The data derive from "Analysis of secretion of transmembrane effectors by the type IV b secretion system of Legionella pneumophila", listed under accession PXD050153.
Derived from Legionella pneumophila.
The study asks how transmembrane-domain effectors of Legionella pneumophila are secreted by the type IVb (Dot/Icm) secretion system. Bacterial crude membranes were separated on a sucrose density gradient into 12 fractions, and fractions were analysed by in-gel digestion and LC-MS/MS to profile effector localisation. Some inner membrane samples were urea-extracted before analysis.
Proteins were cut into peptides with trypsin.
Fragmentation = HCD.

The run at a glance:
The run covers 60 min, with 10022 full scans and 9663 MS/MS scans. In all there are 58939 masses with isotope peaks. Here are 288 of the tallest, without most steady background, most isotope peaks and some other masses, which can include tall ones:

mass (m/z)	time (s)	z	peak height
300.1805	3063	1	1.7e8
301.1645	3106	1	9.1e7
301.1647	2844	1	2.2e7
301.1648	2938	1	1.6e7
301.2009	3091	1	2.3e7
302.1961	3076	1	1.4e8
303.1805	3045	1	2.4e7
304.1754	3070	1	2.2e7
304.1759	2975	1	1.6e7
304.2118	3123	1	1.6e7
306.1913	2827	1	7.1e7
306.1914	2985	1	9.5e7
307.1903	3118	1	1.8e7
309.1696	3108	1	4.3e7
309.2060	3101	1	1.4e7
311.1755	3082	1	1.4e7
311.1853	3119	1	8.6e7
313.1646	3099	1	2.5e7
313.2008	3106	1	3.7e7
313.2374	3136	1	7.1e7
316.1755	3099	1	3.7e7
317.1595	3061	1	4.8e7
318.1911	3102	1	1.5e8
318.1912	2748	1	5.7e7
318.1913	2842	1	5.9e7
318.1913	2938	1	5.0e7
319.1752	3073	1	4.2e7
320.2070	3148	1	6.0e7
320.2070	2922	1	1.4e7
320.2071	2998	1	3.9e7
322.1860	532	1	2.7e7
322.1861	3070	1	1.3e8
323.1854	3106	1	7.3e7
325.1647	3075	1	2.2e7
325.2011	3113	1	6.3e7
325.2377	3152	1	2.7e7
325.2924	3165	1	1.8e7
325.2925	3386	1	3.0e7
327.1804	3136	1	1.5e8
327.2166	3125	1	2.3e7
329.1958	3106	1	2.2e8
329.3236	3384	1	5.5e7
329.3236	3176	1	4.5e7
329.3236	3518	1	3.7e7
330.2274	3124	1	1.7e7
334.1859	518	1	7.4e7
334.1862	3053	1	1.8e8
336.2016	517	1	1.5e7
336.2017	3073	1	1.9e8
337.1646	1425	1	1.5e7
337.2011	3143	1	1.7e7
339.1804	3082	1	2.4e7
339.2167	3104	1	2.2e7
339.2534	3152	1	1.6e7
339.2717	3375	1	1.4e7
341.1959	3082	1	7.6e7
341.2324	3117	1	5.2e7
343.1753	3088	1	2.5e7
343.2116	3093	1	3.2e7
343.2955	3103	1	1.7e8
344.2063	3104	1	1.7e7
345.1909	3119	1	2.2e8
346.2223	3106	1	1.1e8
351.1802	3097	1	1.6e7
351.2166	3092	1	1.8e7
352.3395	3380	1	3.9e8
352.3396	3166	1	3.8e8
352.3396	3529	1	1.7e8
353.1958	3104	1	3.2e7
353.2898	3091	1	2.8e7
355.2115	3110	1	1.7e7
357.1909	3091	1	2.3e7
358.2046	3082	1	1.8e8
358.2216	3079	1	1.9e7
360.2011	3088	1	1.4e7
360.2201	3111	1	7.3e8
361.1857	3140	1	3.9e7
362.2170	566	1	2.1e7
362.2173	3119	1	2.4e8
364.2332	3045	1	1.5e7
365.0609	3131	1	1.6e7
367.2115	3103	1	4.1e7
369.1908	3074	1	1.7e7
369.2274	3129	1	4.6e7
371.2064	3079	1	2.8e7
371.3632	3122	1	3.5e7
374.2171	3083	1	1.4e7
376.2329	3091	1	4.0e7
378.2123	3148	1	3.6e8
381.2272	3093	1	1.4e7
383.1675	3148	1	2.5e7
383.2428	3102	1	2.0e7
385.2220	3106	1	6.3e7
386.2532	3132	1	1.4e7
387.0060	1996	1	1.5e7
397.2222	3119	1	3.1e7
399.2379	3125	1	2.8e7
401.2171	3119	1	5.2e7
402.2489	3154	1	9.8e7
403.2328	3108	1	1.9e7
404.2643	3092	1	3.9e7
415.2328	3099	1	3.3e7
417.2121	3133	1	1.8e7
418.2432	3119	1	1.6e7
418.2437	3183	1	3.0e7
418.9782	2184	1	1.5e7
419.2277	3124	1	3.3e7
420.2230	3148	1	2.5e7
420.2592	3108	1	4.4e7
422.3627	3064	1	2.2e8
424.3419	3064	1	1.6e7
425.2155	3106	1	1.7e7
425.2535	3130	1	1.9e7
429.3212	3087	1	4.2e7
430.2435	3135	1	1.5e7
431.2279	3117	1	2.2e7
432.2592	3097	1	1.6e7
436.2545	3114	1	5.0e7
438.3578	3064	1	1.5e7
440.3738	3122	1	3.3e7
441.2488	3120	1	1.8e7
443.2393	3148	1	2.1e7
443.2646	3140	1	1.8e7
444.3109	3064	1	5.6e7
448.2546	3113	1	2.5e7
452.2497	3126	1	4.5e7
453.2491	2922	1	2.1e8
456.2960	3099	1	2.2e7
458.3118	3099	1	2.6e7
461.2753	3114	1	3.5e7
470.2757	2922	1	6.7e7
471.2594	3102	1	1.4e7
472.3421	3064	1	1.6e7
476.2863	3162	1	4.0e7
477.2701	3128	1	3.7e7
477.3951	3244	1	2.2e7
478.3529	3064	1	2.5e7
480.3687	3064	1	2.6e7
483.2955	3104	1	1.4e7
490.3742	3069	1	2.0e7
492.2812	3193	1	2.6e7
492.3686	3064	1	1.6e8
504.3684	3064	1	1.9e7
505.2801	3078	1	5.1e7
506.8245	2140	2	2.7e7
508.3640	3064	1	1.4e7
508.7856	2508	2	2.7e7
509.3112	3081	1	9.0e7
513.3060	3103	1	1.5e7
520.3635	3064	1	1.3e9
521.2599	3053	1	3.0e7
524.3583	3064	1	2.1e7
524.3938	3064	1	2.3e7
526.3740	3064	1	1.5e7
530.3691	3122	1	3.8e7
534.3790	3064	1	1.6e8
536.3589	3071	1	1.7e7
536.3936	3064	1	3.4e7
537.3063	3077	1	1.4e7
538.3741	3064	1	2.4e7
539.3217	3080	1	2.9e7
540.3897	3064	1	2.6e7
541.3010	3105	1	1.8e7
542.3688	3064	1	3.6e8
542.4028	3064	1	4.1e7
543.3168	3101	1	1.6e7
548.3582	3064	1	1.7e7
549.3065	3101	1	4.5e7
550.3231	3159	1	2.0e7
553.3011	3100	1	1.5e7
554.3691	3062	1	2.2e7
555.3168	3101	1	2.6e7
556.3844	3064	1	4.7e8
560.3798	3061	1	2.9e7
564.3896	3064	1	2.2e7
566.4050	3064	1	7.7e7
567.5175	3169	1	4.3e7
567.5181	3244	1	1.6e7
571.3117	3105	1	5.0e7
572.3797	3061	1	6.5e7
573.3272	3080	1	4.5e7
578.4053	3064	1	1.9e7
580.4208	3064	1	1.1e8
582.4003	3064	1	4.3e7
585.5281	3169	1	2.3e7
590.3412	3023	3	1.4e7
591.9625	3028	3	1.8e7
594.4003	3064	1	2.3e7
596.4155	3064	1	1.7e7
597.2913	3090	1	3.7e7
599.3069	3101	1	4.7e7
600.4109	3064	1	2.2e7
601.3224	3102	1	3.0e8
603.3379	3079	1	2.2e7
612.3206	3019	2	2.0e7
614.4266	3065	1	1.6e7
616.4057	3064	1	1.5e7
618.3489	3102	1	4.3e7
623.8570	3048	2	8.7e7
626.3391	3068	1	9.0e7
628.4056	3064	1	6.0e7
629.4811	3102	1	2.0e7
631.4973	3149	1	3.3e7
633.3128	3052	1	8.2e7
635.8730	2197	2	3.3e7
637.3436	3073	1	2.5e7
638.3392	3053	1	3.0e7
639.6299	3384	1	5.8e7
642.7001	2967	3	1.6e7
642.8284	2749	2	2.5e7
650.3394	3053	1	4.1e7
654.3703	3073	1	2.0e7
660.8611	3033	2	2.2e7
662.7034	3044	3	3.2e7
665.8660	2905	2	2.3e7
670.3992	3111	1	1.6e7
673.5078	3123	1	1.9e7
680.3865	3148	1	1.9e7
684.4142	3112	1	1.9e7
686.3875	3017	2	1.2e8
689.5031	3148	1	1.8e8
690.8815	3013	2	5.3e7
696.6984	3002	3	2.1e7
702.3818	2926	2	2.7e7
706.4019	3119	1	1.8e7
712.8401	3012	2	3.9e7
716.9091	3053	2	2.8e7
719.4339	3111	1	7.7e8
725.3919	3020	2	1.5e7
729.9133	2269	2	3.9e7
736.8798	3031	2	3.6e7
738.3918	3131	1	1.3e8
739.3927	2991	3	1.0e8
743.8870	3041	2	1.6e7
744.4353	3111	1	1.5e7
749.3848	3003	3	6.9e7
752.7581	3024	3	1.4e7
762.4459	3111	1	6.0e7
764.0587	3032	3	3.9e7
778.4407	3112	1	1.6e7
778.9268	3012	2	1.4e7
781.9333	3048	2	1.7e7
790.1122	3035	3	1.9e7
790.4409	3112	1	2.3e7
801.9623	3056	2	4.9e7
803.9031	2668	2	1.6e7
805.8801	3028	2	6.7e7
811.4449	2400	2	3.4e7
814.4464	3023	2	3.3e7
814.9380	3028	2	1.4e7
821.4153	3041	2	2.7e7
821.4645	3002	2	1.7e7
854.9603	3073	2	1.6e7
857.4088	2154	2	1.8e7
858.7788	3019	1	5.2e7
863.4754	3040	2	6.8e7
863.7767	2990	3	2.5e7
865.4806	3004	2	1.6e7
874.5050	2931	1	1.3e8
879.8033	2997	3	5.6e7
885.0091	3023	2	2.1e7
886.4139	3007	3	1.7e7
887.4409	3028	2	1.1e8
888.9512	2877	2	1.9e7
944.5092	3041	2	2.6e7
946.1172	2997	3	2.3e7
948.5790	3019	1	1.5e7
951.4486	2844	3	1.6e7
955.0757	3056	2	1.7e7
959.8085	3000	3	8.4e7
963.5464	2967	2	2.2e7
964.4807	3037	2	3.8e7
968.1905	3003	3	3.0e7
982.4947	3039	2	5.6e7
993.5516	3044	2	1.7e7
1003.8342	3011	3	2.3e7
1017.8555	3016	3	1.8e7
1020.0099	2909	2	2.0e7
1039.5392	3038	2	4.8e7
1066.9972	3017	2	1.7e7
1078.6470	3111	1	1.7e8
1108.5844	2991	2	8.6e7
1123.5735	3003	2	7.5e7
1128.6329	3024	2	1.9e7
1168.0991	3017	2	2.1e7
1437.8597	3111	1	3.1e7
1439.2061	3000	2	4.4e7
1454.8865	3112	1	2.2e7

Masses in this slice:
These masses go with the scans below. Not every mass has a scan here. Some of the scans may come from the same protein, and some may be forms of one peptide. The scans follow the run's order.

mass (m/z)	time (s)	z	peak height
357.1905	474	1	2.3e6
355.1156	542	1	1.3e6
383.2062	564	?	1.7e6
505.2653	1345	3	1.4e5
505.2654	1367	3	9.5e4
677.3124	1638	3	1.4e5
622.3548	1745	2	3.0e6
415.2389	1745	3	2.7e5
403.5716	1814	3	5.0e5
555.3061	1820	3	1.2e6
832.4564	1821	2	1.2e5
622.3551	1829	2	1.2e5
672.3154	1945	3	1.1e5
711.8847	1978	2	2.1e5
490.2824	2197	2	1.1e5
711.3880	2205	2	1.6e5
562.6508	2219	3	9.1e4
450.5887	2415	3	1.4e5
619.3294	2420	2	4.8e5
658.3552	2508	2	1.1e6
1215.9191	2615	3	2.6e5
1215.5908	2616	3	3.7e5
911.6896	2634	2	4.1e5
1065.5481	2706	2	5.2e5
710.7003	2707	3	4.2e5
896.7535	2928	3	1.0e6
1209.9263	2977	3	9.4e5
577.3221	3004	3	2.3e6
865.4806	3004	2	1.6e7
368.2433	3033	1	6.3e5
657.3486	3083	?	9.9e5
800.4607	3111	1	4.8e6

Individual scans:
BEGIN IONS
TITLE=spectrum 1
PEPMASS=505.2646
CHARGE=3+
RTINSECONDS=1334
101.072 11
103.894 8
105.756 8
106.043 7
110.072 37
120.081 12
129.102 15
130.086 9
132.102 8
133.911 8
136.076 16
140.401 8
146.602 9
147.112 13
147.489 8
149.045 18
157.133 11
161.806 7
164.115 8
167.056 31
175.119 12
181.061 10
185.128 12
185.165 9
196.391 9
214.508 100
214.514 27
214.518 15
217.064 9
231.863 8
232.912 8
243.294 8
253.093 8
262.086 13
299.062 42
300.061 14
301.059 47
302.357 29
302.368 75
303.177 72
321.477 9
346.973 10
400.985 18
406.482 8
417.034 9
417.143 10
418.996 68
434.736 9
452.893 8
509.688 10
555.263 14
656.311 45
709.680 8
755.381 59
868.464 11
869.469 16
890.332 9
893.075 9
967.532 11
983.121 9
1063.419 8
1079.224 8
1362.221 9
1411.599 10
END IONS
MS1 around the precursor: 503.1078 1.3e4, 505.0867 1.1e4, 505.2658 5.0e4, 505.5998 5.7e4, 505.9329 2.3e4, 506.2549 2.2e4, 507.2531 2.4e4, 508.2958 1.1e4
Matched peaks: 101.072 immonium Q | 110.072 immonium H | 175.119 y1 | 262.086 b2 | 303.177 y2 | 417.143 b4-17 | 434.736 y7^2 | 555.263 y4 | 656.311 y5 | 755.381 y6 | 868.464 y7 | 967.532 y8
ID: M[+15.9949]NTALVIVTHDQR
Reliability: 0.99
Lower-ranked matches: none
From: Lipoprotein-releasing system ATP-binding protein LolD (lolD, Q5ZT78)

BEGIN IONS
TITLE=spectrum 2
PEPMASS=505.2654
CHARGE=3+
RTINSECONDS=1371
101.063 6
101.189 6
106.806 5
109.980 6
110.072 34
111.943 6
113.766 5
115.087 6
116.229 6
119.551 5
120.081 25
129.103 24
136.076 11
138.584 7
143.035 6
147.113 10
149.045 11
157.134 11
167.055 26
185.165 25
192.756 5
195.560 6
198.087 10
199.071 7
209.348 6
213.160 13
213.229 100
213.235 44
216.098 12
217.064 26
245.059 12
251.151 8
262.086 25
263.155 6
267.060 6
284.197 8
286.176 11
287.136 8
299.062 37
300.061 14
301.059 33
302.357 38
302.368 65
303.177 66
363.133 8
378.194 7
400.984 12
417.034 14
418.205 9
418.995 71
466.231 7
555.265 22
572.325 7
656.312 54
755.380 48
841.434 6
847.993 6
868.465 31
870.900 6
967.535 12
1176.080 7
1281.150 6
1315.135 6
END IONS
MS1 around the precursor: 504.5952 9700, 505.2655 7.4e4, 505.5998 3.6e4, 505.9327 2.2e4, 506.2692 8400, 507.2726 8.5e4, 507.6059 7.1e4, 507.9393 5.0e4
The same precursor as scan 1. Shared peaks include that scan's b2, y2, y4, y5, y6, y7 and y8.
Matched peaks: 110.072 immonium H | 198.087 b2-64 | 245.059 b2-17 | 262.086 b2 | 284.197 int. ALV | 286.176 int. TAL | 287.136 int. NTA | 303.177 y2 | 363.133 b3 | 378.194 y6^2 | 418.205 y3 | 555.265 y4 | 656.312 y5 | 755.380 y6 | 868.465 y7 | 967.535 y8
ID: M[+15.9949]NTALVIVTHDQR
Reliability: 0.99
Lower-ranked matches: none
From: Lipoprotein-releasing system ATP-binding protein LolD (lolD, Q5ZT78)

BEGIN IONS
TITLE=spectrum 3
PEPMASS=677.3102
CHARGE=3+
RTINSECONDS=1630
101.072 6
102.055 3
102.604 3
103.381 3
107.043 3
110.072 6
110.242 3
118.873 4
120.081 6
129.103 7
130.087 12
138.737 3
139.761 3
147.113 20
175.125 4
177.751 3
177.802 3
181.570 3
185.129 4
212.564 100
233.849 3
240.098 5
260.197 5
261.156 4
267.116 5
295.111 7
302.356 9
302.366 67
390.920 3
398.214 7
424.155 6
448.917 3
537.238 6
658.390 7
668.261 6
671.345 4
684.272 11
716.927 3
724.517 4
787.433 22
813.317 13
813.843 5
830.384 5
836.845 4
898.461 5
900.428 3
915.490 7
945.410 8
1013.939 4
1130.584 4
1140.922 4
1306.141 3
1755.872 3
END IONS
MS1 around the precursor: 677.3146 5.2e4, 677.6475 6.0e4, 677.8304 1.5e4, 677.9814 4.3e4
Matched peaks: 101.072 immonium Q | 102.055 immonium E | 120.081 immonium F | 129.103 y1-18 | 130.087 y1-17 | 147.113 y1 | 260.197 y2 | 267.116 a2 | 295.111 b2 | 424.155 b3 | 537.238 b4 | 658.390 y6 | 684.272 b5 | 787.433 y7 | 813.317 b6 | 898.461 y8-17 | 915.490 y8 | 1130.584 y10
ID: M[+15.9949]FELM[+15.9949]ESSQQENNAVIK
Reliability: 0.99
Lower-ranked matches: none
From: Cell division protein FtsZ (ftsZ, Q5ZSB0)

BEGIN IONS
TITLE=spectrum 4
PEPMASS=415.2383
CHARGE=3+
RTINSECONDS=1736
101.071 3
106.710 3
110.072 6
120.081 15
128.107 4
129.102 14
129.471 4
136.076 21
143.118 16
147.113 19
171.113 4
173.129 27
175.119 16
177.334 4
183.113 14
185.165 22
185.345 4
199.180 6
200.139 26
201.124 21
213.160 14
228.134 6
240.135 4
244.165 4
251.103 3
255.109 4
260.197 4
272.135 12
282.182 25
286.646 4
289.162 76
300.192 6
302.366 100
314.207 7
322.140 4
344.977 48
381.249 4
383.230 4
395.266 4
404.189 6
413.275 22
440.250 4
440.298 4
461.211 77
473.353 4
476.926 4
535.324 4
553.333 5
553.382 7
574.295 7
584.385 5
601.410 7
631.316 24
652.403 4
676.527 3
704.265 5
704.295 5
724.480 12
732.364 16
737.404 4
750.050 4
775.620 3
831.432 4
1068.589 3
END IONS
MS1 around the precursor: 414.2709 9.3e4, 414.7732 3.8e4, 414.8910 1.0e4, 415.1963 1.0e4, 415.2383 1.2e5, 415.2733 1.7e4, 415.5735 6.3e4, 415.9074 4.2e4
Matched peaks: 143.118 int. GL-28 | 171.113 int. GL | 173.129 a2 | 175.119 y1 | 183.113 b2-18 | 185.165 int. VI-28 | 201.124 b2 | 213.160 int. VI | 228.134 int. GLG | 272.135 y2-17 | 282.182 b3-18 | 289.162 y2 | 300.192 b3 | 314.207 int. TVI | 395.266 b4-18 | 404.189 y3 | 413.275 b4 | 461.211 y4 | 574.295 y5 | 631.316 y6 | 652.403 b7-18 | 732.364 y7 | 831.432 y8
ID: VTVIVTGLGDNR
Reliability: 0.99
Lower-ranked matches: none
From: Cell division protein FtsZ (ftsZ, Q5ZSB0)

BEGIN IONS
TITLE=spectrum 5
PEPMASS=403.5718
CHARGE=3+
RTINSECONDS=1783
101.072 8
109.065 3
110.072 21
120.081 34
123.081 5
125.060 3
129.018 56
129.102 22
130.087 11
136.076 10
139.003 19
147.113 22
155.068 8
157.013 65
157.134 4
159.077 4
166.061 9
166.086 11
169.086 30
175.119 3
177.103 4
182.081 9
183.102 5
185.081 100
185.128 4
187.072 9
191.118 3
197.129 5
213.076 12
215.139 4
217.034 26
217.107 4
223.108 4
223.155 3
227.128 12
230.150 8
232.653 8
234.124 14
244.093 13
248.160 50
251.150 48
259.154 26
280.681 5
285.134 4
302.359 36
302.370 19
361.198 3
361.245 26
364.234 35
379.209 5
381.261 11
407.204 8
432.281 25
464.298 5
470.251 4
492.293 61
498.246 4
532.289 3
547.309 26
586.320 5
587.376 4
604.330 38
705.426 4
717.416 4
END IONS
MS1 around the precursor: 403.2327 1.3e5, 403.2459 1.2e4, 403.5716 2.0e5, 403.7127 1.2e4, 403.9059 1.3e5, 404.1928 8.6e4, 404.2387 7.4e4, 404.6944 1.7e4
Matched peaks: 101.072 immonium Q | 110.072 immonium H | 129.102 y1-18 | 130.087 y1-17 | 147.113 y1 | 223.155 a2 | 230.150 y2-18 | 244.093 int. GDA | 248.160 y2 | 251.150 b2 | 361.245 y3 | 364.234 b3 | 379.209 int. HIQ | 432.281 y4 | 464.298 a4 | 492.293 b4 | 547.309 y5 | 586.320 y6-18 | 604.330 y6 | 717.416 y7
ID: IHIQLGDALTK
Reliability: 0.99
Lower-ranked matches: none
From: Cell division protein FtsZ (ftsZ, Q5ZSB0)

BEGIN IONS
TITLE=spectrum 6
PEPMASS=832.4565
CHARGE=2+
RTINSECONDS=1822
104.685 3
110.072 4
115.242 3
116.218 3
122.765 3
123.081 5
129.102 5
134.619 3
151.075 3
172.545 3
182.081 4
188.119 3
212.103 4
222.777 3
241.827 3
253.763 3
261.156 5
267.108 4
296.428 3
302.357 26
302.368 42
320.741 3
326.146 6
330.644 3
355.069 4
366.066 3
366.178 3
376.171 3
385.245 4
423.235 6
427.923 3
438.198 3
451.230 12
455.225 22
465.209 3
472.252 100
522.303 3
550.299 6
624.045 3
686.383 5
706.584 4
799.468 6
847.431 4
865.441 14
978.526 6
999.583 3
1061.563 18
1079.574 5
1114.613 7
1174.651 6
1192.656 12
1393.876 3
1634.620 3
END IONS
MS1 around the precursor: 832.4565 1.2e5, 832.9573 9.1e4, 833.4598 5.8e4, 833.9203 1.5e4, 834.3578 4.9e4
Matched peaks: 110.072 immonium H | 129.102 y1-18 | 212.103 int. PN | 261.156 y2 | 267.108 int. EH | 326.146 int. PNN | 366.178 int. EHV | 423.235 a4 | 451.230 b4 | 455.225 y4-17 | 472.252 y4 | 522.303 a5 | 550.299 b5 | 686.383 y6 | 799.468 y7 | 847.431 b8-18 | 865.441 b8 | 978.526 b9 | 999.583 y9 | 1061.563 b10-18 | 1079.574 b10 | 1114.613 y10 | 1174.651 b11-18 | 1192.656 b11
ID: LAEHVDSLITIPNNK
Reliability: 0.99
Lower-ranked matches: none
From: Cell division protein FtsZ (ftsZ, Q5ZSB0)

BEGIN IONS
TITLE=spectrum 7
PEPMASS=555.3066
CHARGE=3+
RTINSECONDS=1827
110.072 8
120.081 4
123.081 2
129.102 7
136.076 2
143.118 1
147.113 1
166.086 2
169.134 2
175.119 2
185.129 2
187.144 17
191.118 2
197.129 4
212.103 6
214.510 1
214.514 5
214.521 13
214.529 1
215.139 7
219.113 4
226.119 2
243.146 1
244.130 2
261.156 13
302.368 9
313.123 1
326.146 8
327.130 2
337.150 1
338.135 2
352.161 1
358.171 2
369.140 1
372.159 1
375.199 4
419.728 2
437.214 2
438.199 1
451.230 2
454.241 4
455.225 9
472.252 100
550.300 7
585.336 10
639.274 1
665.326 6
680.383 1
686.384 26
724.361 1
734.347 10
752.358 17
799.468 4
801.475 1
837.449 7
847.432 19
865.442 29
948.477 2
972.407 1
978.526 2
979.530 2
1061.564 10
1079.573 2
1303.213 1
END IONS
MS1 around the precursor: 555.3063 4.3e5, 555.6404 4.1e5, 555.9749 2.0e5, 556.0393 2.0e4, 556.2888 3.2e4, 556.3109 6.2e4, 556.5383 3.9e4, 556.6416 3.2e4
Same neutral mass as scan 6, in a different charge state and at about the same time. The peaks in common include that scan's b5, b8, b9, b10, y2, y4, y6 and y7.
Matched peaks: 110.072 immonium H | 129.102 y1-18 | 147.113 y1 | 185.129 b2 | 187.144 int. IT-28 | 197.129 int. IT-18 | 212.103 int. PN | 215.139 int. IT | 226.119 b4^2 | 243.146 y2-18 | 244.130 y2-17 | 261.156 y2 | 326.146 int. PNN | 352.161 int. HVD | 358.171 y3-17 | 375.199 y3 | 437.214 int. AEHV | 451.230 b4 | 454.241 y4-18 | 455.225 y4-17 | 472.252 y4 | 550.300 b5 | 585.336 y5 | 665.326 b6 | 686.384 y6 | 724.361 a7 | 734.347 b7-18 | 752.358 b7 | 799.468 y7 | 837.449 a8 | 847.432 b8-18 | 865.442 b8 | 978.526 b9 | 979.530 b9+i | 1061.564 b10-18 | 1079.573 b10
ID: LAEHVDSLITIPNNK
Reliability: 0.99
Lower-ranked matches: none
From: Cell division protein FtsZ (ftsZ, Q5ZSB0)

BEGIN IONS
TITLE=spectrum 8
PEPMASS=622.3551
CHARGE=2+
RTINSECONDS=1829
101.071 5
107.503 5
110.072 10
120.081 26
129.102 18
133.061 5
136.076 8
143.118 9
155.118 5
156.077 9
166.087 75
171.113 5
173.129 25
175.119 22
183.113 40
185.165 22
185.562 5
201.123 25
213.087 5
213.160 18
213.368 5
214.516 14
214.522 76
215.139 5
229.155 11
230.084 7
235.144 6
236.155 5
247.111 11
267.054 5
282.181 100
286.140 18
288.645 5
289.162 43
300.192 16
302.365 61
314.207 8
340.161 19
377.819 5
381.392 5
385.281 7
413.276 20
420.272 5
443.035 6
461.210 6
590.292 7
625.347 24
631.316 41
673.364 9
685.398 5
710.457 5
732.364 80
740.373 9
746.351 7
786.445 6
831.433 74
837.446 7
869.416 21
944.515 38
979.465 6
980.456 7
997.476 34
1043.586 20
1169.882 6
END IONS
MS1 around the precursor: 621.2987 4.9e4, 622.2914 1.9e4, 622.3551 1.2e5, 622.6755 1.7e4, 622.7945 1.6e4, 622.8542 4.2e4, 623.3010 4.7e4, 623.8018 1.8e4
The same neutral mass as scan 4, at another charge, but 2 min later. The peaks in common include that scan's b3, b4, y1, y2, y4, y6, y7 and y8.
Matched peaks: 143.118 int. GL-28 | 171.113 int. GL | 173.129 a2 | 175.119 y1 | 183.113 b2-18 | 185.165 int. VI-28 | 201.123 b2 | 213.160 int. VI | 282.181 b3-18 | 286.140 int. LGD | 289.162 y2 | 300.192 b3 | 314.207 int. TVI | 385.281 a4 | 413.276 b4 | 461.210 y4 | 631.316 y6 | 732.364 y7 | 831.433 y8 | 944.515 y9 | 1043.586 y10
ID: VTVIVTGLGDNR
Reliability: 0.99
Lower-ranked matches: none
From: Cell division protein FtsZ (ftsZ, Q5ZSB0)
Probably co-isolated: VM[+15.9949]QEDFGVFR, 2+, precursor 622.29. Ions: 247.111 b2 | 625.347 y5 | 740.373 y6 | 869.416 y7 | 997.476 y8

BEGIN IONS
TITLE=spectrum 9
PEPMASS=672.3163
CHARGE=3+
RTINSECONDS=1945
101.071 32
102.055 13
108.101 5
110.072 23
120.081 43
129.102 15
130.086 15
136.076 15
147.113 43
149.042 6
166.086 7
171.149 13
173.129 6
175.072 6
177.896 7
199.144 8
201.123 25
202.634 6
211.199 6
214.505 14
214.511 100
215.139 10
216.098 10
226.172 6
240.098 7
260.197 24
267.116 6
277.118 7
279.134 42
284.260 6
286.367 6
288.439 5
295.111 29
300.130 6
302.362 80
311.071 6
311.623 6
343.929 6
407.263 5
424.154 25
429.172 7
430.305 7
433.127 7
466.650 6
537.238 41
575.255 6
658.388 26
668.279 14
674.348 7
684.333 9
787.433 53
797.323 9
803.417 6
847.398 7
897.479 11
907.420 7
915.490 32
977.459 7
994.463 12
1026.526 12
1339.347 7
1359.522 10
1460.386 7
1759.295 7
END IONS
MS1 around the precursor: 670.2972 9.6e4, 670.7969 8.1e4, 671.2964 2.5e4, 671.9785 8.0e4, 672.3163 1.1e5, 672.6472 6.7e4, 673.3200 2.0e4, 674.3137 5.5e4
Matched peaks: 101.071 immonium Q | 102.055 immonium E | 120.081 immonium F | 129.102 y1-18 | 130.086 y1-17 | 147.113 y1 | 260.197 y2 | 267.116 a2 | 295.111 b2 | 300.130 int. NNA | 424.154 b3 | 429.172 int. ENNA | 430.305 y4 | 537.238 b4 | 658.388 y6 | 668.279 b5 | 787.433 y7 | 797.323 b6 | 897.479 y8-18 | 915.490 y8 | 1026.526 y9-17
ID: M[+15.9949]FELMESSQQENNAVIK picked at isotope +1
Reliability: 0.99
Lower-ranked matches: none
From: Cell division protein FtsZ (ftsZ, Q5ZSB0)

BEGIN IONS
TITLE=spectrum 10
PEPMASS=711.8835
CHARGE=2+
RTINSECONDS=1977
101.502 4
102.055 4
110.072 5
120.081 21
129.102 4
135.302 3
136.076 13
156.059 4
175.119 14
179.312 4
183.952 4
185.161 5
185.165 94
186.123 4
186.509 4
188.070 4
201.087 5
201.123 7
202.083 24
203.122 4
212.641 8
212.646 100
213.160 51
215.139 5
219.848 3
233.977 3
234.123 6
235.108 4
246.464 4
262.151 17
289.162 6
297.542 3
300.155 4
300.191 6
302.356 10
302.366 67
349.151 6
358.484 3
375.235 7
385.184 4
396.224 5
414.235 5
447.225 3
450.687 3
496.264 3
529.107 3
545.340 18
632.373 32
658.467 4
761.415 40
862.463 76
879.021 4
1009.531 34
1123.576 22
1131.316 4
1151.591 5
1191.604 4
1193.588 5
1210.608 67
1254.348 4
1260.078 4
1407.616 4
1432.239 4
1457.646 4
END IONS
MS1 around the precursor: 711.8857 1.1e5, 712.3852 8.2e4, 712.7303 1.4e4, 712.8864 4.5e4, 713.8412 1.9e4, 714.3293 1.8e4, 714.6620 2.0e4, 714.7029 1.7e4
Matched peaks: 102.055 immonium E | 120.081 immonium F | 175.119 y1 | 185.165 a2 | 201.123 int. LS | 202.083 int. SN | 213.160 b2 | 262.151 y2 | 300.191 b3 | 349.151 int. SNF | 375.235 y3 | 396.224 b4-18 | 414.235 b4 | 496.264 y9-18^2 | 545.340 y5 | 632.373 y6 | 761.415 y7 | 862.463 y8 | 1009.531 y9 | 1123.576 y10 | 1193.588 y11-17 | 1210.608 y11
ID: VLSNFTESGLISR
Reliability: 0.99
Lower-ranked matches: none
From: Uncharacterized protein (C3928_04585, A0A2S6F1K3)

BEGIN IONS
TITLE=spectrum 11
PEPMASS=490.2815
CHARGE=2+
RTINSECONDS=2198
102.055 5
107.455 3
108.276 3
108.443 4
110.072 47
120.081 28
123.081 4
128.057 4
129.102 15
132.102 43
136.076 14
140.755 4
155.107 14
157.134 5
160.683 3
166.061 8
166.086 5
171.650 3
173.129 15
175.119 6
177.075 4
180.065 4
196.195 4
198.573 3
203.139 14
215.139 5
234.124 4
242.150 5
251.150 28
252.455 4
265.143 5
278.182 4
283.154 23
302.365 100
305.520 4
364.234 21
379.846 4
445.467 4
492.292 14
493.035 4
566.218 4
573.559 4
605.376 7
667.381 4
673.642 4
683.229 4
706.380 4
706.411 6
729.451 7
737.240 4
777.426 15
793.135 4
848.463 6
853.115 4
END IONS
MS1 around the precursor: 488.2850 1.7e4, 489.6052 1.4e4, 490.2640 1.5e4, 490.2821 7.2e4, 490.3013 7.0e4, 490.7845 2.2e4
Compared with scan 5, this peptide measures about 229.15 Da lighter. The peaks in common include scan 5's b2, b3 and b4. Shifted by that mass: that scan's y3 to 132.102 (y1 here), y4 to 203.139 (y2 here).
Matched peaks: 110.072 immonium H | 132.102 y1 | 203.139 y2 | 251.150 b2 | 364.234 b3 | 492.292 b4 | 605.376 b5 | 777.426 b7 | 848.463 b8
ID: IHIQLGDAL
Reliability: 0.99
Lower-ranked matches: none
From: Cell division protein FtsZ (ftsZ, Q5ZSB0)

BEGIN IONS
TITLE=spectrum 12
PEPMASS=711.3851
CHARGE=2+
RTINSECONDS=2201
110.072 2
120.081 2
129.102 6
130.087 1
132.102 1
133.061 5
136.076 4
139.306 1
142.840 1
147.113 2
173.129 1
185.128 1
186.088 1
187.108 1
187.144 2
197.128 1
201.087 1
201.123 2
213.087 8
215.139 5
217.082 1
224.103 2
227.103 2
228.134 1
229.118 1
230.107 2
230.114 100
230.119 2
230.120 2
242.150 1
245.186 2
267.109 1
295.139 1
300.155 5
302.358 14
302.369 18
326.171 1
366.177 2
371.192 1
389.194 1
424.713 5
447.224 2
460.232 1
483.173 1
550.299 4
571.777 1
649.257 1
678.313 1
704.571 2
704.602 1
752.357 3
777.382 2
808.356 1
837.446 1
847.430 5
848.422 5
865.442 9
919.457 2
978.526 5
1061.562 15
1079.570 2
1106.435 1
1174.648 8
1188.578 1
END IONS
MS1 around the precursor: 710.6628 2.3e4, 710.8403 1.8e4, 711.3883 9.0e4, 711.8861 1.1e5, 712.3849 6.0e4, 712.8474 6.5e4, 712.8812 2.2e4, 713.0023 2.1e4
Compared with scan 7, this peptide measures about 242.14 Da lighter. The peaks in common include scan 7's b2, b5, b7, b8, b9 and b10. Moved by the same mass: that scan's y3 to 133.061 (y1 here), y4 to 230.114 (y2 here).
Matched peaks: 110.072 immonium H | 133.061 y1 | 173.129 int. SL-28 | 185.128 b2 | 187.144 int. IT-28 | 197.128 int. IT-18 | 201.087 int. AE | 201.123 int. SL | 213.087 y2-17 | 215.139 int. IT | 230.114 y2 | 267.109 int. EH | 326.171 y3-17 | 366.177 int. EHV | 550.299 b5 | 752.357 b7 | 837.446 a8 | 847.430 b8-18 | 865.442 b8 | 978.526 b9 | 1061.562 b10-18 | 1079.570 b10 | 1174.648 b11-18
ID: LAEHVDSLITIPN
Reliability: 0.99
Lower-ranked matches: none
From: Cell division protein FtsZ (ftsZ, Q5ZSB0)

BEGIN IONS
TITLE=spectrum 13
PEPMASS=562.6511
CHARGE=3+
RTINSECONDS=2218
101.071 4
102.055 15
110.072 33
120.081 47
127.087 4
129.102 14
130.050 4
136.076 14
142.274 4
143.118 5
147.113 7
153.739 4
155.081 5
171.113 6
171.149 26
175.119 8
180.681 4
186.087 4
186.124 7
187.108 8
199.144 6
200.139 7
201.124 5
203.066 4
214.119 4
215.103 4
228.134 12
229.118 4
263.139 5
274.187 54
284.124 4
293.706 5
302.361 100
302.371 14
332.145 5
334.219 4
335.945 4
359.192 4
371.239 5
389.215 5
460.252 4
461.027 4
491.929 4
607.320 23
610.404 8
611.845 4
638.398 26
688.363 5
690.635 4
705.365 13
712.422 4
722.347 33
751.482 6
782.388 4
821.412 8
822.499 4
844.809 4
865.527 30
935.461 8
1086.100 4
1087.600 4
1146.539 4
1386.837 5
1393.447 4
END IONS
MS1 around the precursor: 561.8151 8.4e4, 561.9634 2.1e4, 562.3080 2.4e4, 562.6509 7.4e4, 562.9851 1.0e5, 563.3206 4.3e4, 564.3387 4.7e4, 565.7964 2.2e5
Matched peaks: 120.081 immonium F | 175.119 y1 | 186.124 b3^2 | 274.187 y2 | 371.239 b3 | 389.215 y3 | 460.252 y4 | 607.320 y5 | 610.404 a6 | 638.398 b6 | 722.347 y6 | 751.482 b7 | 821.412 y7 | 865.527 b8 | 935.461 y8
ID: ITRPGLINVDFADVR
Reliability: 0.99
Lower-ranked matches: none
From: Cell division protein FtsZ (ftsZ, Q5ZSB0)

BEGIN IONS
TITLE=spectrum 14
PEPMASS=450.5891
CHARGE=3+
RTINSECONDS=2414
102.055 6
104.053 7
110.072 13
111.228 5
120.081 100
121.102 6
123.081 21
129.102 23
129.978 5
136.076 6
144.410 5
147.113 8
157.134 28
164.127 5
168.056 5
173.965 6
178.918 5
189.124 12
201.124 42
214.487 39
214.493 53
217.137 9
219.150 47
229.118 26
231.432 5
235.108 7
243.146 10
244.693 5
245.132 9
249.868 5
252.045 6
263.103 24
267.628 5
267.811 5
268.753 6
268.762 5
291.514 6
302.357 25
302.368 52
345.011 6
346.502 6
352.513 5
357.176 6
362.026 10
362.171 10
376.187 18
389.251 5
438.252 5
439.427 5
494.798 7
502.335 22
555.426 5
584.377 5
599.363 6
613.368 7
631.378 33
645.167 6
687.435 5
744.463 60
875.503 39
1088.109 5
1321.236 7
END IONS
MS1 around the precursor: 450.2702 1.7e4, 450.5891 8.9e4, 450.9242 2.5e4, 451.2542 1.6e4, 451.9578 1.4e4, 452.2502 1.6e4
Matched peaks: 102.055 immonium E | 104.053 immonium M | 120.081 immonium F | 129.102 y1-18 | 147.113 y1 | 219.150 a2 | 357.176 int. ELN | 362.171 b3 | 376.187 int. FDL | 389.251 y3 | 438.252 y7^2 | 494.798 y8^2 | 502.335 y4 | 613.368 y5-18 | 631.378 y5 | 744.463 y6 | 875.503 y7
ID: VFDLMLELNKK
Reliability: 0.99
Lower-ranked matches: none
From: Lipoprotein-releasing system ATP-binding protein LolD (lolD, Q5ZT78)

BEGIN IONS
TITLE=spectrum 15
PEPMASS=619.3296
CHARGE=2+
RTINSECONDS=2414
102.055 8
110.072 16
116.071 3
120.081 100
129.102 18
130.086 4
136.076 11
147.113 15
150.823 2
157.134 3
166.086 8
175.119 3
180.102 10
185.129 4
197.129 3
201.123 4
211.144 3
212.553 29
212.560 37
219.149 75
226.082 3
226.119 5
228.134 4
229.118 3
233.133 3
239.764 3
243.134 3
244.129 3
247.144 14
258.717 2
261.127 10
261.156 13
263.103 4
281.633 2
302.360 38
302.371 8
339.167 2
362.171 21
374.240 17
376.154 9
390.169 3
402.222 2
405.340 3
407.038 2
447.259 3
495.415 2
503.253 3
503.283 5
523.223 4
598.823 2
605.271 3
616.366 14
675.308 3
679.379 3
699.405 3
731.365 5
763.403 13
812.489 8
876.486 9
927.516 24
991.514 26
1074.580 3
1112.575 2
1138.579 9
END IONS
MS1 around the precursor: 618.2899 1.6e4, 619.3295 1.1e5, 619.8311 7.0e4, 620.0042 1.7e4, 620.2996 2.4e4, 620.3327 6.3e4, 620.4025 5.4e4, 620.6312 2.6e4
Relative to scan 14, this peptide measures about 112.10 Da lighter. The peaks in common include that scan's b3 and y1. Shifted by that mass: that scan's y7 to 763.403 (y6 here).
Matched peaks: 102.055 immonium E | 120.081 immonium F | 129.102 y1-18 | 130.086 y1-17 | 147.113 y1 | 201.123 int. DL-28 | 219.149 a2 | 228.134 int. LN | 229.118 int. DL | 233.133 int. LM[+15.9949]-28 | 243.134 int. LE | 244.129 y2-17 | 247.144 b2 | 261.127 int. LM[+15.9949] | 261.156 y2 | 263.103 int. FD | 362.171 b3 | 374.240 y3 | 376.154 int. DLM[+15.9949] | 390.169 int. M[+15.9949]LE | 503.253 int. LM[+15.9949]LE | 503.283 y4 | 523.223 int. FDLM[+15.9949] | 616.366 y5 | 699.405 y6-64 | 763.403 y6 | 812.489 y7-64 | 876.486 y7 | 927.516 y8-64 | 991.514 y8 | 1074.580 y9-64 | 1138.579 y9
ID: VFDLM[+15.9949]LELNK
Reliability: 0.99
Lower-ranked matches: none
From: Lipoprotein-releasing system ATP-binding protein LolD (lolD, Q5ZT78)

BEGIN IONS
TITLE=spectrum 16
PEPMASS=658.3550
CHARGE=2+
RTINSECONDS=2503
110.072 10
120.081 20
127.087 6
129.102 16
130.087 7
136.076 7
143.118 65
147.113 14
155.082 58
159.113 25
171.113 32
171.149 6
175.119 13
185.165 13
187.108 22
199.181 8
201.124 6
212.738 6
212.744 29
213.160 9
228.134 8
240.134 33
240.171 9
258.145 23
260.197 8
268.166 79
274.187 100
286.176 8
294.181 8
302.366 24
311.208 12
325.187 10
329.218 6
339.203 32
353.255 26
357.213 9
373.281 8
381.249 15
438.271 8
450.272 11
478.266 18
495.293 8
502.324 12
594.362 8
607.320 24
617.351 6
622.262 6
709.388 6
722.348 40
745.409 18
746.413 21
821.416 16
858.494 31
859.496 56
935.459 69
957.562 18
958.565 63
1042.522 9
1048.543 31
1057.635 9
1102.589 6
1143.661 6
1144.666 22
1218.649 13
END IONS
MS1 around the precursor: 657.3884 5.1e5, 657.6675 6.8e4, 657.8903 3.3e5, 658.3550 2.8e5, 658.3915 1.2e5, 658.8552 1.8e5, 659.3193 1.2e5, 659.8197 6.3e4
Relative to scan 13, this peptide measures about 370.24 Da lighter. Shared peaks include scan 13's y1, y2, y5, y6, y7 and y8. Moved by the same mass: that scan's b6 to 268.166 (b3 here), b7 to 381.249 (b4 here), b8 to 495.293 (b5 here).
Matched peaks: 120.081 immonium F | 127.087 a2 | 143.118 int. GL-28 | 155.082 b2 | 171.113 int. GL | 175.119 y1 | 228.134 int. IN | 240.171 a3 | 268.166 b3 | 274.187 y2 | 353.255 a4 | 381.249 b4 | 478.266 b5-17 | 495.293 b5 | 594.362 b6 | 607.320 y5 | 709.388 b7 | 722.348 y6 | 821.416 y7 | 935.459 y8 | 1042.522 b10 | 1048.543 y9 | 1218.649 y11
ID: PGLINVDFADVR
Reliability: 0.99
Lower-ranked matches: none
From: Cell division protein FtsZ (ftsZ, Q5ZSB0)

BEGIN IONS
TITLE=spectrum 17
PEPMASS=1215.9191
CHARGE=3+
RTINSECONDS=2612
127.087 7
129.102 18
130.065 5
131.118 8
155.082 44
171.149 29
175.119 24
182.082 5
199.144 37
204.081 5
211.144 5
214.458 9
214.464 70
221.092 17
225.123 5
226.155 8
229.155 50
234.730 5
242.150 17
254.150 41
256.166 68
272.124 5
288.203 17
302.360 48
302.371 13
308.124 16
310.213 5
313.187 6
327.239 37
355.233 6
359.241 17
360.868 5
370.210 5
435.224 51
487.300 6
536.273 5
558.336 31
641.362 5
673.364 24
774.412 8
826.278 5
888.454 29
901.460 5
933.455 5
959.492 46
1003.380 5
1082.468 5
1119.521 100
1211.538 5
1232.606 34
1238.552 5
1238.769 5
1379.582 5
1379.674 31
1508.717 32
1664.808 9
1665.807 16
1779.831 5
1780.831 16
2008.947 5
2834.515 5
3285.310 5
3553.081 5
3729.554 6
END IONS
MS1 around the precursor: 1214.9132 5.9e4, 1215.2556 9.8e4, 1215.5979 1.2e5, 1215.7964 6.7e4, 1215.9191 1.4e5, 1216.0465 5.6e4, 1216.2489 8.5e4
Matched peaks: 171.149 a2 | 175.119 y1 | 199.144 b2 | 256.166 b3 | 272.124 int. DGV | 288.203 y2 | 313.187 int. QAL | 327.239 a4 | 355.233 b4 | 359.241 y3 | 487.300 y4 | 558.336 y5 | 673.364 y6 | 774.412 y7 | 888.454 y8 | 959.492 y9 | 1119.521 y10 | 1232.606 y11 | 1379.674 y12 | 1508.717 y13 | 1664.808 y15 | 1665.807 y15+i | 1779.831 y16 | 1780.831 y16+i
ID: VVGVGGGGGNAVEHM[+15.9949]VAENIDGVEFIC[+57.0215]ANTDAQALR picked at isotope +3
Reliability: 0.90
Lower-ranked matches: none
From: Cell division protein FtsZ (ftsZ, Q5ZSB0)

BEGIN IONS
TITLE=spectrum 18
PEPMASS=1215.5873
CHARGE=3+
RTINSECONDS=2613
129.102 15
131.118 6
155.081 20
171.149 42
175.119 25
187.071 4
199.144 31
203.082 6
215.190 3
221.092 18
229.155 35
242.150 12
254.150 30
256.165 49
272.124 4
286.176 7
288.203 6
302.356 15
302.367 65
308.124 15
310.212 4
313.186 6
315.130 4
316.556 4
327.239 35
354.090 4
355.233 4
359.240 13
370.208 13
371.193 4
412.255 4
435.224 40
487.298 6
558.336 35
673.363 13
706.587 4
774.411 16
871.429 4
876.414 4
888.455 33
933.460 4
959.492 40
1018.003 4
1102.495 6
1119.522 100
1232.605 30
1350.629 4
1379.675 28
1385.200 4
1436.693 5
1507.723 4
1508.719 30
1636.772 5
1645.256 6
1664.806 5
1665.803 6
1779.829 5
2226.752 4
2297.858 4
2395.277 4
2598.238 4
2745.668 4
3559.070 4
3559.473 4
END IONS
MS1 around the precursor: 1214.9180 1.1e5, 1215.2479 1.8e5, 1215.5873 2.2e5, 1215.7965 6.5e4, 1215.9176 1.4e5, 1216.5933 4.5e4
Matched peaks: 171.149 a2 | 175.119 y1 | 187.071 int. DA | 199.144 b2 | 256.165 b3 | 272.124 int. DGV | 288.203 y2 | 313.186 int. QAL | 315.130 int. AEN | 327.239 a4 | 355.233 b4 | 359.240 y3 | 412.255 b5 | 487.298 y4 | 558.336 y5 | 673.363 y6 | 774.411 y7 | 871.429 y8-17 | 888.455 y8 | 959.492 y9 | 1102.495 y10-17 | 1119.522 y10 | 1232.605 y11 | 1379.675 y12 | 1436.693 b16 | 1507.723 b17 | 1508.719 y13 | 1636.772 b18 | 1664.806 y15 | 1665.803 y15+i | 1779.829 y16
ID: VVGVGGGGGNAVEHM[+15.9949]VAENIDGVEFIC[+57.0215]ANTDAQALR picked at isotope +2
Reliability: 0.65
Lower-ranked matches: VVGVGGGGGNAVEHM[+15.9949]VAEN[+0.9840]IDGVEFIC[+57.0215]ANTDAQALR picked at isotope +1, probability 0.30
From: Cell division protein FtsZ (ftsZ, Q5ZSB0)

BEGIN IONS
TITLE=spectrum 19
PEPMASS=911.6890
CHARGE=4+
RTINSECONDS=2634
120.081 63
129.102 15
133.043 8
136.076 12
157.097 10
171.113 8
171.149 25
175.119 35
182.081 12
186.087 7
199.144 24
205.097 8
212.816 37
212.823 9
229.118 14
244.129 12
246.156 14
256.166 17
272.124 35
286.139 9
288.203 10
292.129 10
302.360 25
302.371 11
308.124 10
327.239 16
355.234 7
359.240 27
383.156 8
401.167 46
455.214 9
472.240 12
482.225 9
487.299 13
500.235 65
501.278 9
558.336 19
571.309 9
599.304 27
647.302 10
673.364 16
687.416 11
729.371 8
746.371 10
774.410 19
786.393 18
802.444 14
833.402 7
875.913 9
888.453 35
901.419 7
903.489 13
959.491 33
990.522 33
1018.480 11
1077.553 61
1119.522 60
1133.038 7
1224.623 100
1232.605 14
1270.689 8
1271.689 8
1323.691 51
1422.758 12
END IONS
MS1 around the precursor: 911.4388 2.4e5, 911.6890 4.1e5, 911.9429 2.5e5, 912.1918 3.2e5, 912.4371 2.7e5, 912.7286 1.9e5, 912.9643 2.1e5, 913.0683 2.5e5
Matched peaks: 120.081 immonium F | 133.043 immonium C(cam) | 171.149 a2 | 175.119 y1 | 199.144 b2 | 256.166 b3 | 272.124 int. DGV | 286.139 int. IDG | 288.203 y2 | 327.239 a4 | 355.234 b4 | 359.240 y3 | 401.167 int. DGVE | 487.299 y4 | 558.336 y5 | 673.364 y6 | 774.410 y7 | 875.913 b19^2 | 888.453 y8 | 959.491 y9 | 1018.480 b22^2 | 1119.522 y10 | 1232.605 y11
ID: VVGVGGGGGNAVEHM[+15.9949]VAENIDGVEFIC[+57.0215]ANTDAQALR picked at isotope +1
Reliability: 0.90
Lower-ranked matches: none
From: Cell division protein FtsZ (ftsZ, Q5ZSB0)

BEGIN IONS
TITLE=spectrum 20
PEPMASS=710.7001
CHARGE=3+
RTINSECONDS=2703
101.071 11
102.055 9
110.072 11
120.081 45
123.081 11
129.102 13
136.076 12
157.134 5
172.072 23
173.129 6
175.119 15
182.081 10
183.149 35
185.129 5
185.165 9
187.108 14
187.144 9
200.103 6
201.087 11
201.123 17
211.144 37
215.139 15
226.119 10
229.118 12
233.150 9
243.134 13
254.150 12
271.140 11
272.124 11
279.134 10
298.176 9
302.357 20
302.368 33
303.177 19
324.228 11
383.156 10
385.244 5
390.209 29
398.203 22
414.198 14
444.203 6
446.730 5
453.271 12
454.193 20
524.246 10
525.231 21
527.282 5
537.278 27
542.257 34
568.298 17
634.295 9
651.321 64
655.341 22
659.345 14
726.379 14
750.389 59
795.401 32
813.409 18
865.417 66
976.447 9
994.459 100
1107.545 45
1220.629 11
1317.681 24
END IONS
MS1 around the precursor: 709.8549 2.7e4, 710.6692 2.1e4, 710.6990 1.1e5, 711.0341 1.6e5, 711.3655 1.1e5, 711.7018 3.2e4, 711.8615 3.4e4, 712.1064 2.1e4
Matched peaks: 101.071 a1 | 102.055 immonium E | 120.081 immonium F | 157.134 int. AI-28 | 175.119 y1 | 183.149 int. PL-28 | 185.129 int. AI | 200.103 b2 | 201.087 int. AE | 211.144 int. PL | 215.139 int. LE-28 | 243.134 int. LE | 271.140 b3 | 272.124 int. AAE | 298.176 int. SPL | 303.177 y3 | 324.228 int. PLL | 383.156 b4-17 | 390.209 y4 | 453.271 int. PLLE | 454.193 b5-17 | 524.246 b6-18 | 525.231 b6-17 | 537.278 y5 | 542.257 b6 | 568.298 int. PLLED | 634.295 y6-17 | 651.321 y6 | 655.341 b7 | 659.345 y12^2 | 726.379 b8 | 750.389 y7 | 795.401 b9-18 | 813.409 b9 | 865.417 y8 | 976.447 y9-18 | 994.459 y9 | 1107.545 y10 | 1220.629 y11 | 1317.681 y12
ID: QAAEAAIASPLLEDVNFSGAR
Reliability: 0.99
Lower-ranked matches: none
From: Cell division protein FtsZ (ftsZ, Q5ZSB0)

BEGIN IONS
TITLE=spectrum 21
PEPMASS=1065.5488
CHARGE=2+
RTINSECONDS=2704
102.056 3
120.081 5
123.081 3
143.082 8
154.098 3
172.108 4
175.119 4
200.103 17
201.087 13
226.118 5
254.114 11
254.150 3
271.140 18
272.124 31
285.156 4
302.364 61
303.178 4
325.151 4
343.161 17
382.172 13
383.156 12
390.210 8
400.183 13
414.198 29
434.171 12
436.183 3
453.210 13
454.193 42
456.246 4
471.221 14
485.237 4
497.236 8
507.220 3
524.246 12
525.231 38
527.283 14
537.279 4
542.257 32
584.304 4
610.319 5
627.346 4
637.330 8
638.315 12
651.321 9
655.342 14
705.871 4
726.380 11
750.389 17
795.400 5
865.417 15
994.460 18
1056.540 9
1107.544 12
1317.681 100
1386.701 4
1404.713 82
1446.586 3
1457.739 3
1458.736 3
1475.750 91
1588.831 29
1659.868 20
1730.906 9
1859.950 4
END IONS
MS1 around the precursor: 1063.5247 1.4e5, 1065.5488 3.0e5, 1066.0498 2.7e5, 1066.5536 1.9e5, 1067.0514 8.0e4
Same neutral mass as scan 20, in a different charge state and at about the same time. Recurring here: that scan's y4, y5, y6, y7, y8, y9, y10 and y12.
Matched peaks: 102.056 immonium E | 120.081 immonium F | 143.082 int. AA | 172.108 a2 | 175.119 y1 | 200.103 b2 | 201.087 int. AE | 254.114 b3-17 | 271.140 b3 | 272.124 int. AAE | 303.178 y3 | 343.161 int. AAEA | 382.172 b4-18 | 383.156 b4-17 | 390.210 y4 | 400.183 b4 | 453.210 b5-18 | 454.193 b5-17 | 471.221 b5 | 524.246 b6-18 | 525.231 b6-17 | 537.279 y5 | 542.257 b6 | 627.346 a7 | 637.330 b7-18 | 638.315 b7-17 | 651.321 y6 | 655.342 b7 | 726.380 b8 | 750.389 y7 | 795.400 b9-18 | 865.417 y8 | 994.460 y9 | 1056.540 parent-18^2 | 1107.544 y10 | 1317.681 y12 | 1386.701 y13-18 | 1404.713 y13 | 1457.739 y14-18 | 1458.736 y14-17 | 1475.750 y14 | 1588.831 y15 | 1659.868 y16 | 1730.906 y17 | 1859.950 y18
ID: QAAEAAIASPLLEDVNFSGAR
Reliability: 0.99
Lower-ranked matches: none
From: Cell division protein FtsZ (ftsZ, Q5ZSB0)

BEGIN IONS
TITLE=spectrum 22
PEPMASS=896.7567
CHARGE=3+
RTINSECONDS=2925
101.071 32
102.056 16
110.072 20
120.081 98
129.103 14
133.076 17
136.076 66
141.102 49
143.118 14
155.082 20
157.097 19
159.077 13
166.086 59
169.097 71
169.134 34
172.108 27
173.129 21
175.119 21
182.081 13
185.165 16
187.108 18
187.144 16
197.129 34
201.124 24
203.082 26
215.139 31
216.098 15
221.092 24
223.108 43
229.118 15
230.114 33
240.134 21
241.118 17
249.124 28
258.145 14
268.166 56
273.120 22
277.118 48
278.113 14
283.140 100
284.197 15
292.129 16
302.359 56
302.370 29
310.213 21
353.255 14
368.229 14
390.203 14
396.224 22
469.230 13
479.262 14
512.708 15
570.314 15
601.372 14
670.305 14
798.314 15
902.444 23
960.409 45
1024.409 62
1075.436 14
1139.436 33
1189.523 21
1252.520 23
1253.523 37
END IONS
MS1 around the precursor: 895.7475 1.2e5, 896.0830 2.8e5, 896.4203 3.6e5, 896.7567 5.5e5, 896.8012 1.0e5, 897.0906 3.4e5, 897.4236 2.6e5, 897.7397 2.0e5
Matched peaks: 102.056 a1 | 120.081 immonium F | 175.119 y1 | 240.134 int. VGT-18 | 249.124 a2 | 258.145 int. VGT | 277.118 b2 | 390.203 b3 | 512.708 y8^2 | 798.314 y6 | 960.409 y8-64 | 1024.409 y8 | 1075.436 y9-64 | 1139.436 y9 | 1252.520 y10 | 1253.523 y10+i
ID: EFISDDATVVVGTVIDPEM[+15.9949]TDEMR picked at isotope +3
Reliability: 0.45
Lower-ranked matches: EFISDDATVVVGTVIDPEMTDEM[+15.9949]R picked at isotope +3, probability 0.45
From: Cell division protein FtsZ (ftsZ, Q5ZSB0)

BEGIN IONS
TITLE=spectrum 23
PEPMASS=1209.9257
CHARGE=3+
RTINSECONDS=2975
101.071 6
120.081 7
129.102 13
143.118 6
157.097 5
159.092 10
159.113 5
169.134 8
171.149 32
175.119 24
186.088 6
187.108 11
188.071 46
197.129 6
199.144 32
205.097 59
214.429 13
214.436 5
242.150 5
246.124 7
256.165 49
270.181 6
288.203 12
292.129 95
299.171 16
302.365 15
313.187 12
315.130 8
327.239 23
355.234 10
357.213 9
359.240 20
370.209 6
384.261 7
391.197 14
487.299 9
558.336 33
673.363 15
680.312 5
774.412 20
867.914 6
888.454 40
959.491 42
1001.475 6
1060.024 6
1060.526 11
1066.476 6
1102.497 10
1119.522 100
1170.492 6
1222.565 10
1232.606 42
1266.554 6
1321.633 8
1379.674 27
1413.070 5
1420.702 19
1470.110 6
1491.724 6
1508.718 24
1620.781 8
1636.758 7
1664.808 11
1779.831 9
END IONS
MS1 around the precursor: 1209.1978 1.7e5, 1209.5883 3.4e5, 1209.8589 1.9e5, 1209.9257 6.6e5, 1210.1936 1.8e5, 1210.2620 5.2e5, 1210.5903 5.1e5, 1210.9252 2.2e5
Matched peaks: 101.071 immonium Q | 120.081 immonium F | 129.102 int. VG-28 | 157.097 int. VG | 171.149 a2 | 175.119 y1 | 186.088 int. NA | 199.144 b2 | 256.165 b3 | 288.203 y2 | 313.187 int. QAL | 315.130 int. AEN | 327.239 a4 | 355.234 b4 | 359.240 y3 | 487.299 y4 | 558.336 y5 | 673.363 y6 | 774.412 y7 | 867.914 b19^2 | 888.454 y8 | 959.491 y9 | 1001.475 b22-18^2 | 1060.024 b23^2 | 1060.526 b23^2+i | 1102.497 y10-17 | 1119.522 y10 | 1232.606 y11 | 1321.633 b15 | 1379.674 y12 | 1420.702 b16 | 1508.718 y13 | 1620.781 b18 | 1636.758 y32^2 | 1664.808 y15 | 1779.831 y16
ID: VVGVGGGGGNAVEHMVAENIDGVEFIC[+57.0215]ANTDAQALR picked at isotope +1
Reliability: 0.90
Lower-ranked matches: none
From: Cell division protein FtsZ (ftsZ, Q5ZSB0)

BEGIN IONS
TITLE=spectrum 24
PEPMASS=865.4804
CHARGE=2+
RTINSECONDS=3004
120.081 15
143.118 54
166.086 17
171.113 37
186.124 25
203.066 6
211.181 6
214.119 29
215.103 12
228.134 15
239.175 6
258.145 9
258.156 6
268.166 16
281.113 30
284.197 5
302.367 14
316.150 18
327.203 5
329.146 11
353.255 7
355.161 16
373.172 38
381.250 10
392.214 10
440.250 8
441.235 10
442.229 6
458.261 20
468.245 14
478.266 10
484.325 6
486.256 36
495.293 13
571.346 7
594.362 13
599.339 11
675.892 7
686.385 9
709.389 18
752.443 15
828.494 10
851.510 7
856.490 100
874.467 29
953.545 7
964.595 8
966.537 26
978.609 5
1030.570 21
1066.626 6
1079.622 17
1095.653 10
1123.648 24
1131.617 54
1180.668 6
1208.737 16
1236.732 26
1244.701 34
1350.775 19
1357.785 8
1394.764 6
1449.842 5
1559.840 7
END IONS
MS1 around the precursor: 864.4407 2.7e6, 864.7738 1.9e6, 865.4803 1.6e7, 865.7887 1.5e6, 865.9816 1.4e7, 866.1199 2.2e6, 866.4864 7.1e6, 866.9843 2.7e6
Matched peaks: 120.081 immonium F | 143.118 a2 | 166.086 y1 | 171.113 b2 | 186.124 int. NV-28 | 203.066 int. SD | 214.119 int. NV | 215.103 int. VD | 228.134 int. IN | 258.145 b3 | 258.156 int. TR | 268.166 int. PGL | 281.113 y2 | 284.197 int. GLI | 316.150 int. ISD | 327.203 int. INV | 329.146 int. NVD | 355.161 b4-18 | 373.172 b4 | 381.250 int. PGLI | 442.229 int. INVD | 458.261 a5 | 468.245 b5-18 | 484.325 int. LITR | 486.256 b5 | 495.293 int. PGLIN | 571.346 a6 | 594.362 int. PGLINV | 599.339 b6 | 675.892 b13^2 | 828.494 a8 | 856.490 b8 | 874.467 y8 | 953.545 b9 | 1030.570 y9 | 1095.653 a11 | 1123.648 b11 | 1131.617 y10 | 1208.737 a12 | 1236.732 b12 | 1244.701 y11 | 1350.775 b13 | 1357.785 y12 | 1449.842 b14 | 1559.840 y14
ID: GISDLITRPGLINVDF
Reliability: 0.98
Lower-ranked matches: none
From: Cell division protein FtsZ (ftsZ, Q5ZSB0)

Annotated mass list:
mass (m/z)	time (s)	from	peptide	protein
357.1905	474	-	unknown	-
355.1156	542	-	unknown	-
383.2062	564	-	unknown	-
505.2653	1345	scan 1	M[+15.9949]NTALVIVTHDQR	lolD
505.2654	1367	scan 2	M[+15.9949]NTALVIVTHDQR	lolD
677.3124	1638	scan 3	M[+15.9949]FELM[+15.9949]ESSQQENNAVIK	ftsZ
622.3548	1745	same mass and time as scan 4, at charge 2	VTVIVTGLGDNR	ftsZ
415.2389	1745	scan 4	VTVIVTGLGDNR	ftsZ
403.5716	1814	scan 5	IHIQLGDALTK	ftsZ
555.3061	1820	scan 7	LAEHVDSLITIPNNK	ftsZ
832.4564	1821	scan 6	LAEHVDSLITIPNNK	ftsZ
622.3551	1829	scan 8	VTVIVTGLGDNR	ftsZ
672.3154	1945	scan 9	M[+15.9949]FELMESSQQENNAVIK picked at isotope +1	ftsZ
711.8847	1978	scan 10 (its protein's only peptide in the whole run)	VLSNFTESGLISR	Uncharacterized protein (A0A2S6F1K3) (rests on one peptide)
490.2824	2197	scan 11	IHIQLGDAL	ftsZ
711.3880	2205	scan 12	LAEHVDSLITIPN	ftsZ
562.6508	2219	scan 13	ITRPGLINVDFADVR	ftsZ
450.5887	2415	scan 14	VFDLMLELNKK	lolD
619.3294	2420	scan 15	VFDLM[+15.9949]LELNK	lolD
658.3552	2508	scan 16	PGLINVDFADVR	ftsZ
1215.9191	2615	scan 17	VVGVGGGGGNAVEHM[+15.9949]VAENIDGVEFIC[+57.0215]ANTDAQALR picked at isotope +3	ftsZ
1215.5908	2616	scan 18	VVGVGGGGGNAVEHM[+15.9949]VAENIDGVEFIC[+57.0215]ANTDAQALR picked at isotope +2 (uncertain)	ftsZ
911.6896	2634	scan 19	VVGVGGGGGNAVEHM[+15.9949]VAENIDGVEFIC[+57.0215]ANTDAQALR picked at isotope +1	ftsZ
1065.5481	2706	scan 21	QAAEAAIASPLLEDVNFSGAR	ftsZ
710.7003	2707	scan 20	QAAEAAIASPLLEDVNFSGAR	ftsZ
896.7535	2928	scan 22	EFISDDATVVVGTVIDPEM[+15.9949]TDEMR picked at isotope +3 (site uncertain)	ftsZ
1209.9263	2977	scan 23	VVGVGGGGGNAVEHMVAENIDGVEFIC[+57.0215]ANTDAQALR picked at isotope +1	ftsZ
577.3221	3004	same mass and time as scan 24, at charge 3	GISDLITRPGLINVDF	ftsZ
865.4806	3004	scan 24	GISDLITRPGLINVDF	ftsZ
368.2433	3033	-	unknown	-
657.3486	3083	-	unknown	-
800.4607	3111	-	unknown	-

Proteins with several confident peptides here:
- Scans 1, 2, 14 and 15: 3 peptides of Lipoprotein-releasing system ATP-binding protein LolD (lolD, Q5ZT78). These scans cover residues 184-207 of its 227 residues.
- Scans 3, 4, 5, 6, 7, 8, 9, 11, 12, 13, 16, 17, 18, 19, 20, 21, 22, 23 and 24: 12 peptides of Cell division protein FtsZ (ftsZ, Q5ZSB0). These scans cover residues 1-53, 59-69, 156-170, 198-217, 241-261 and 287-322 of its 398 residues.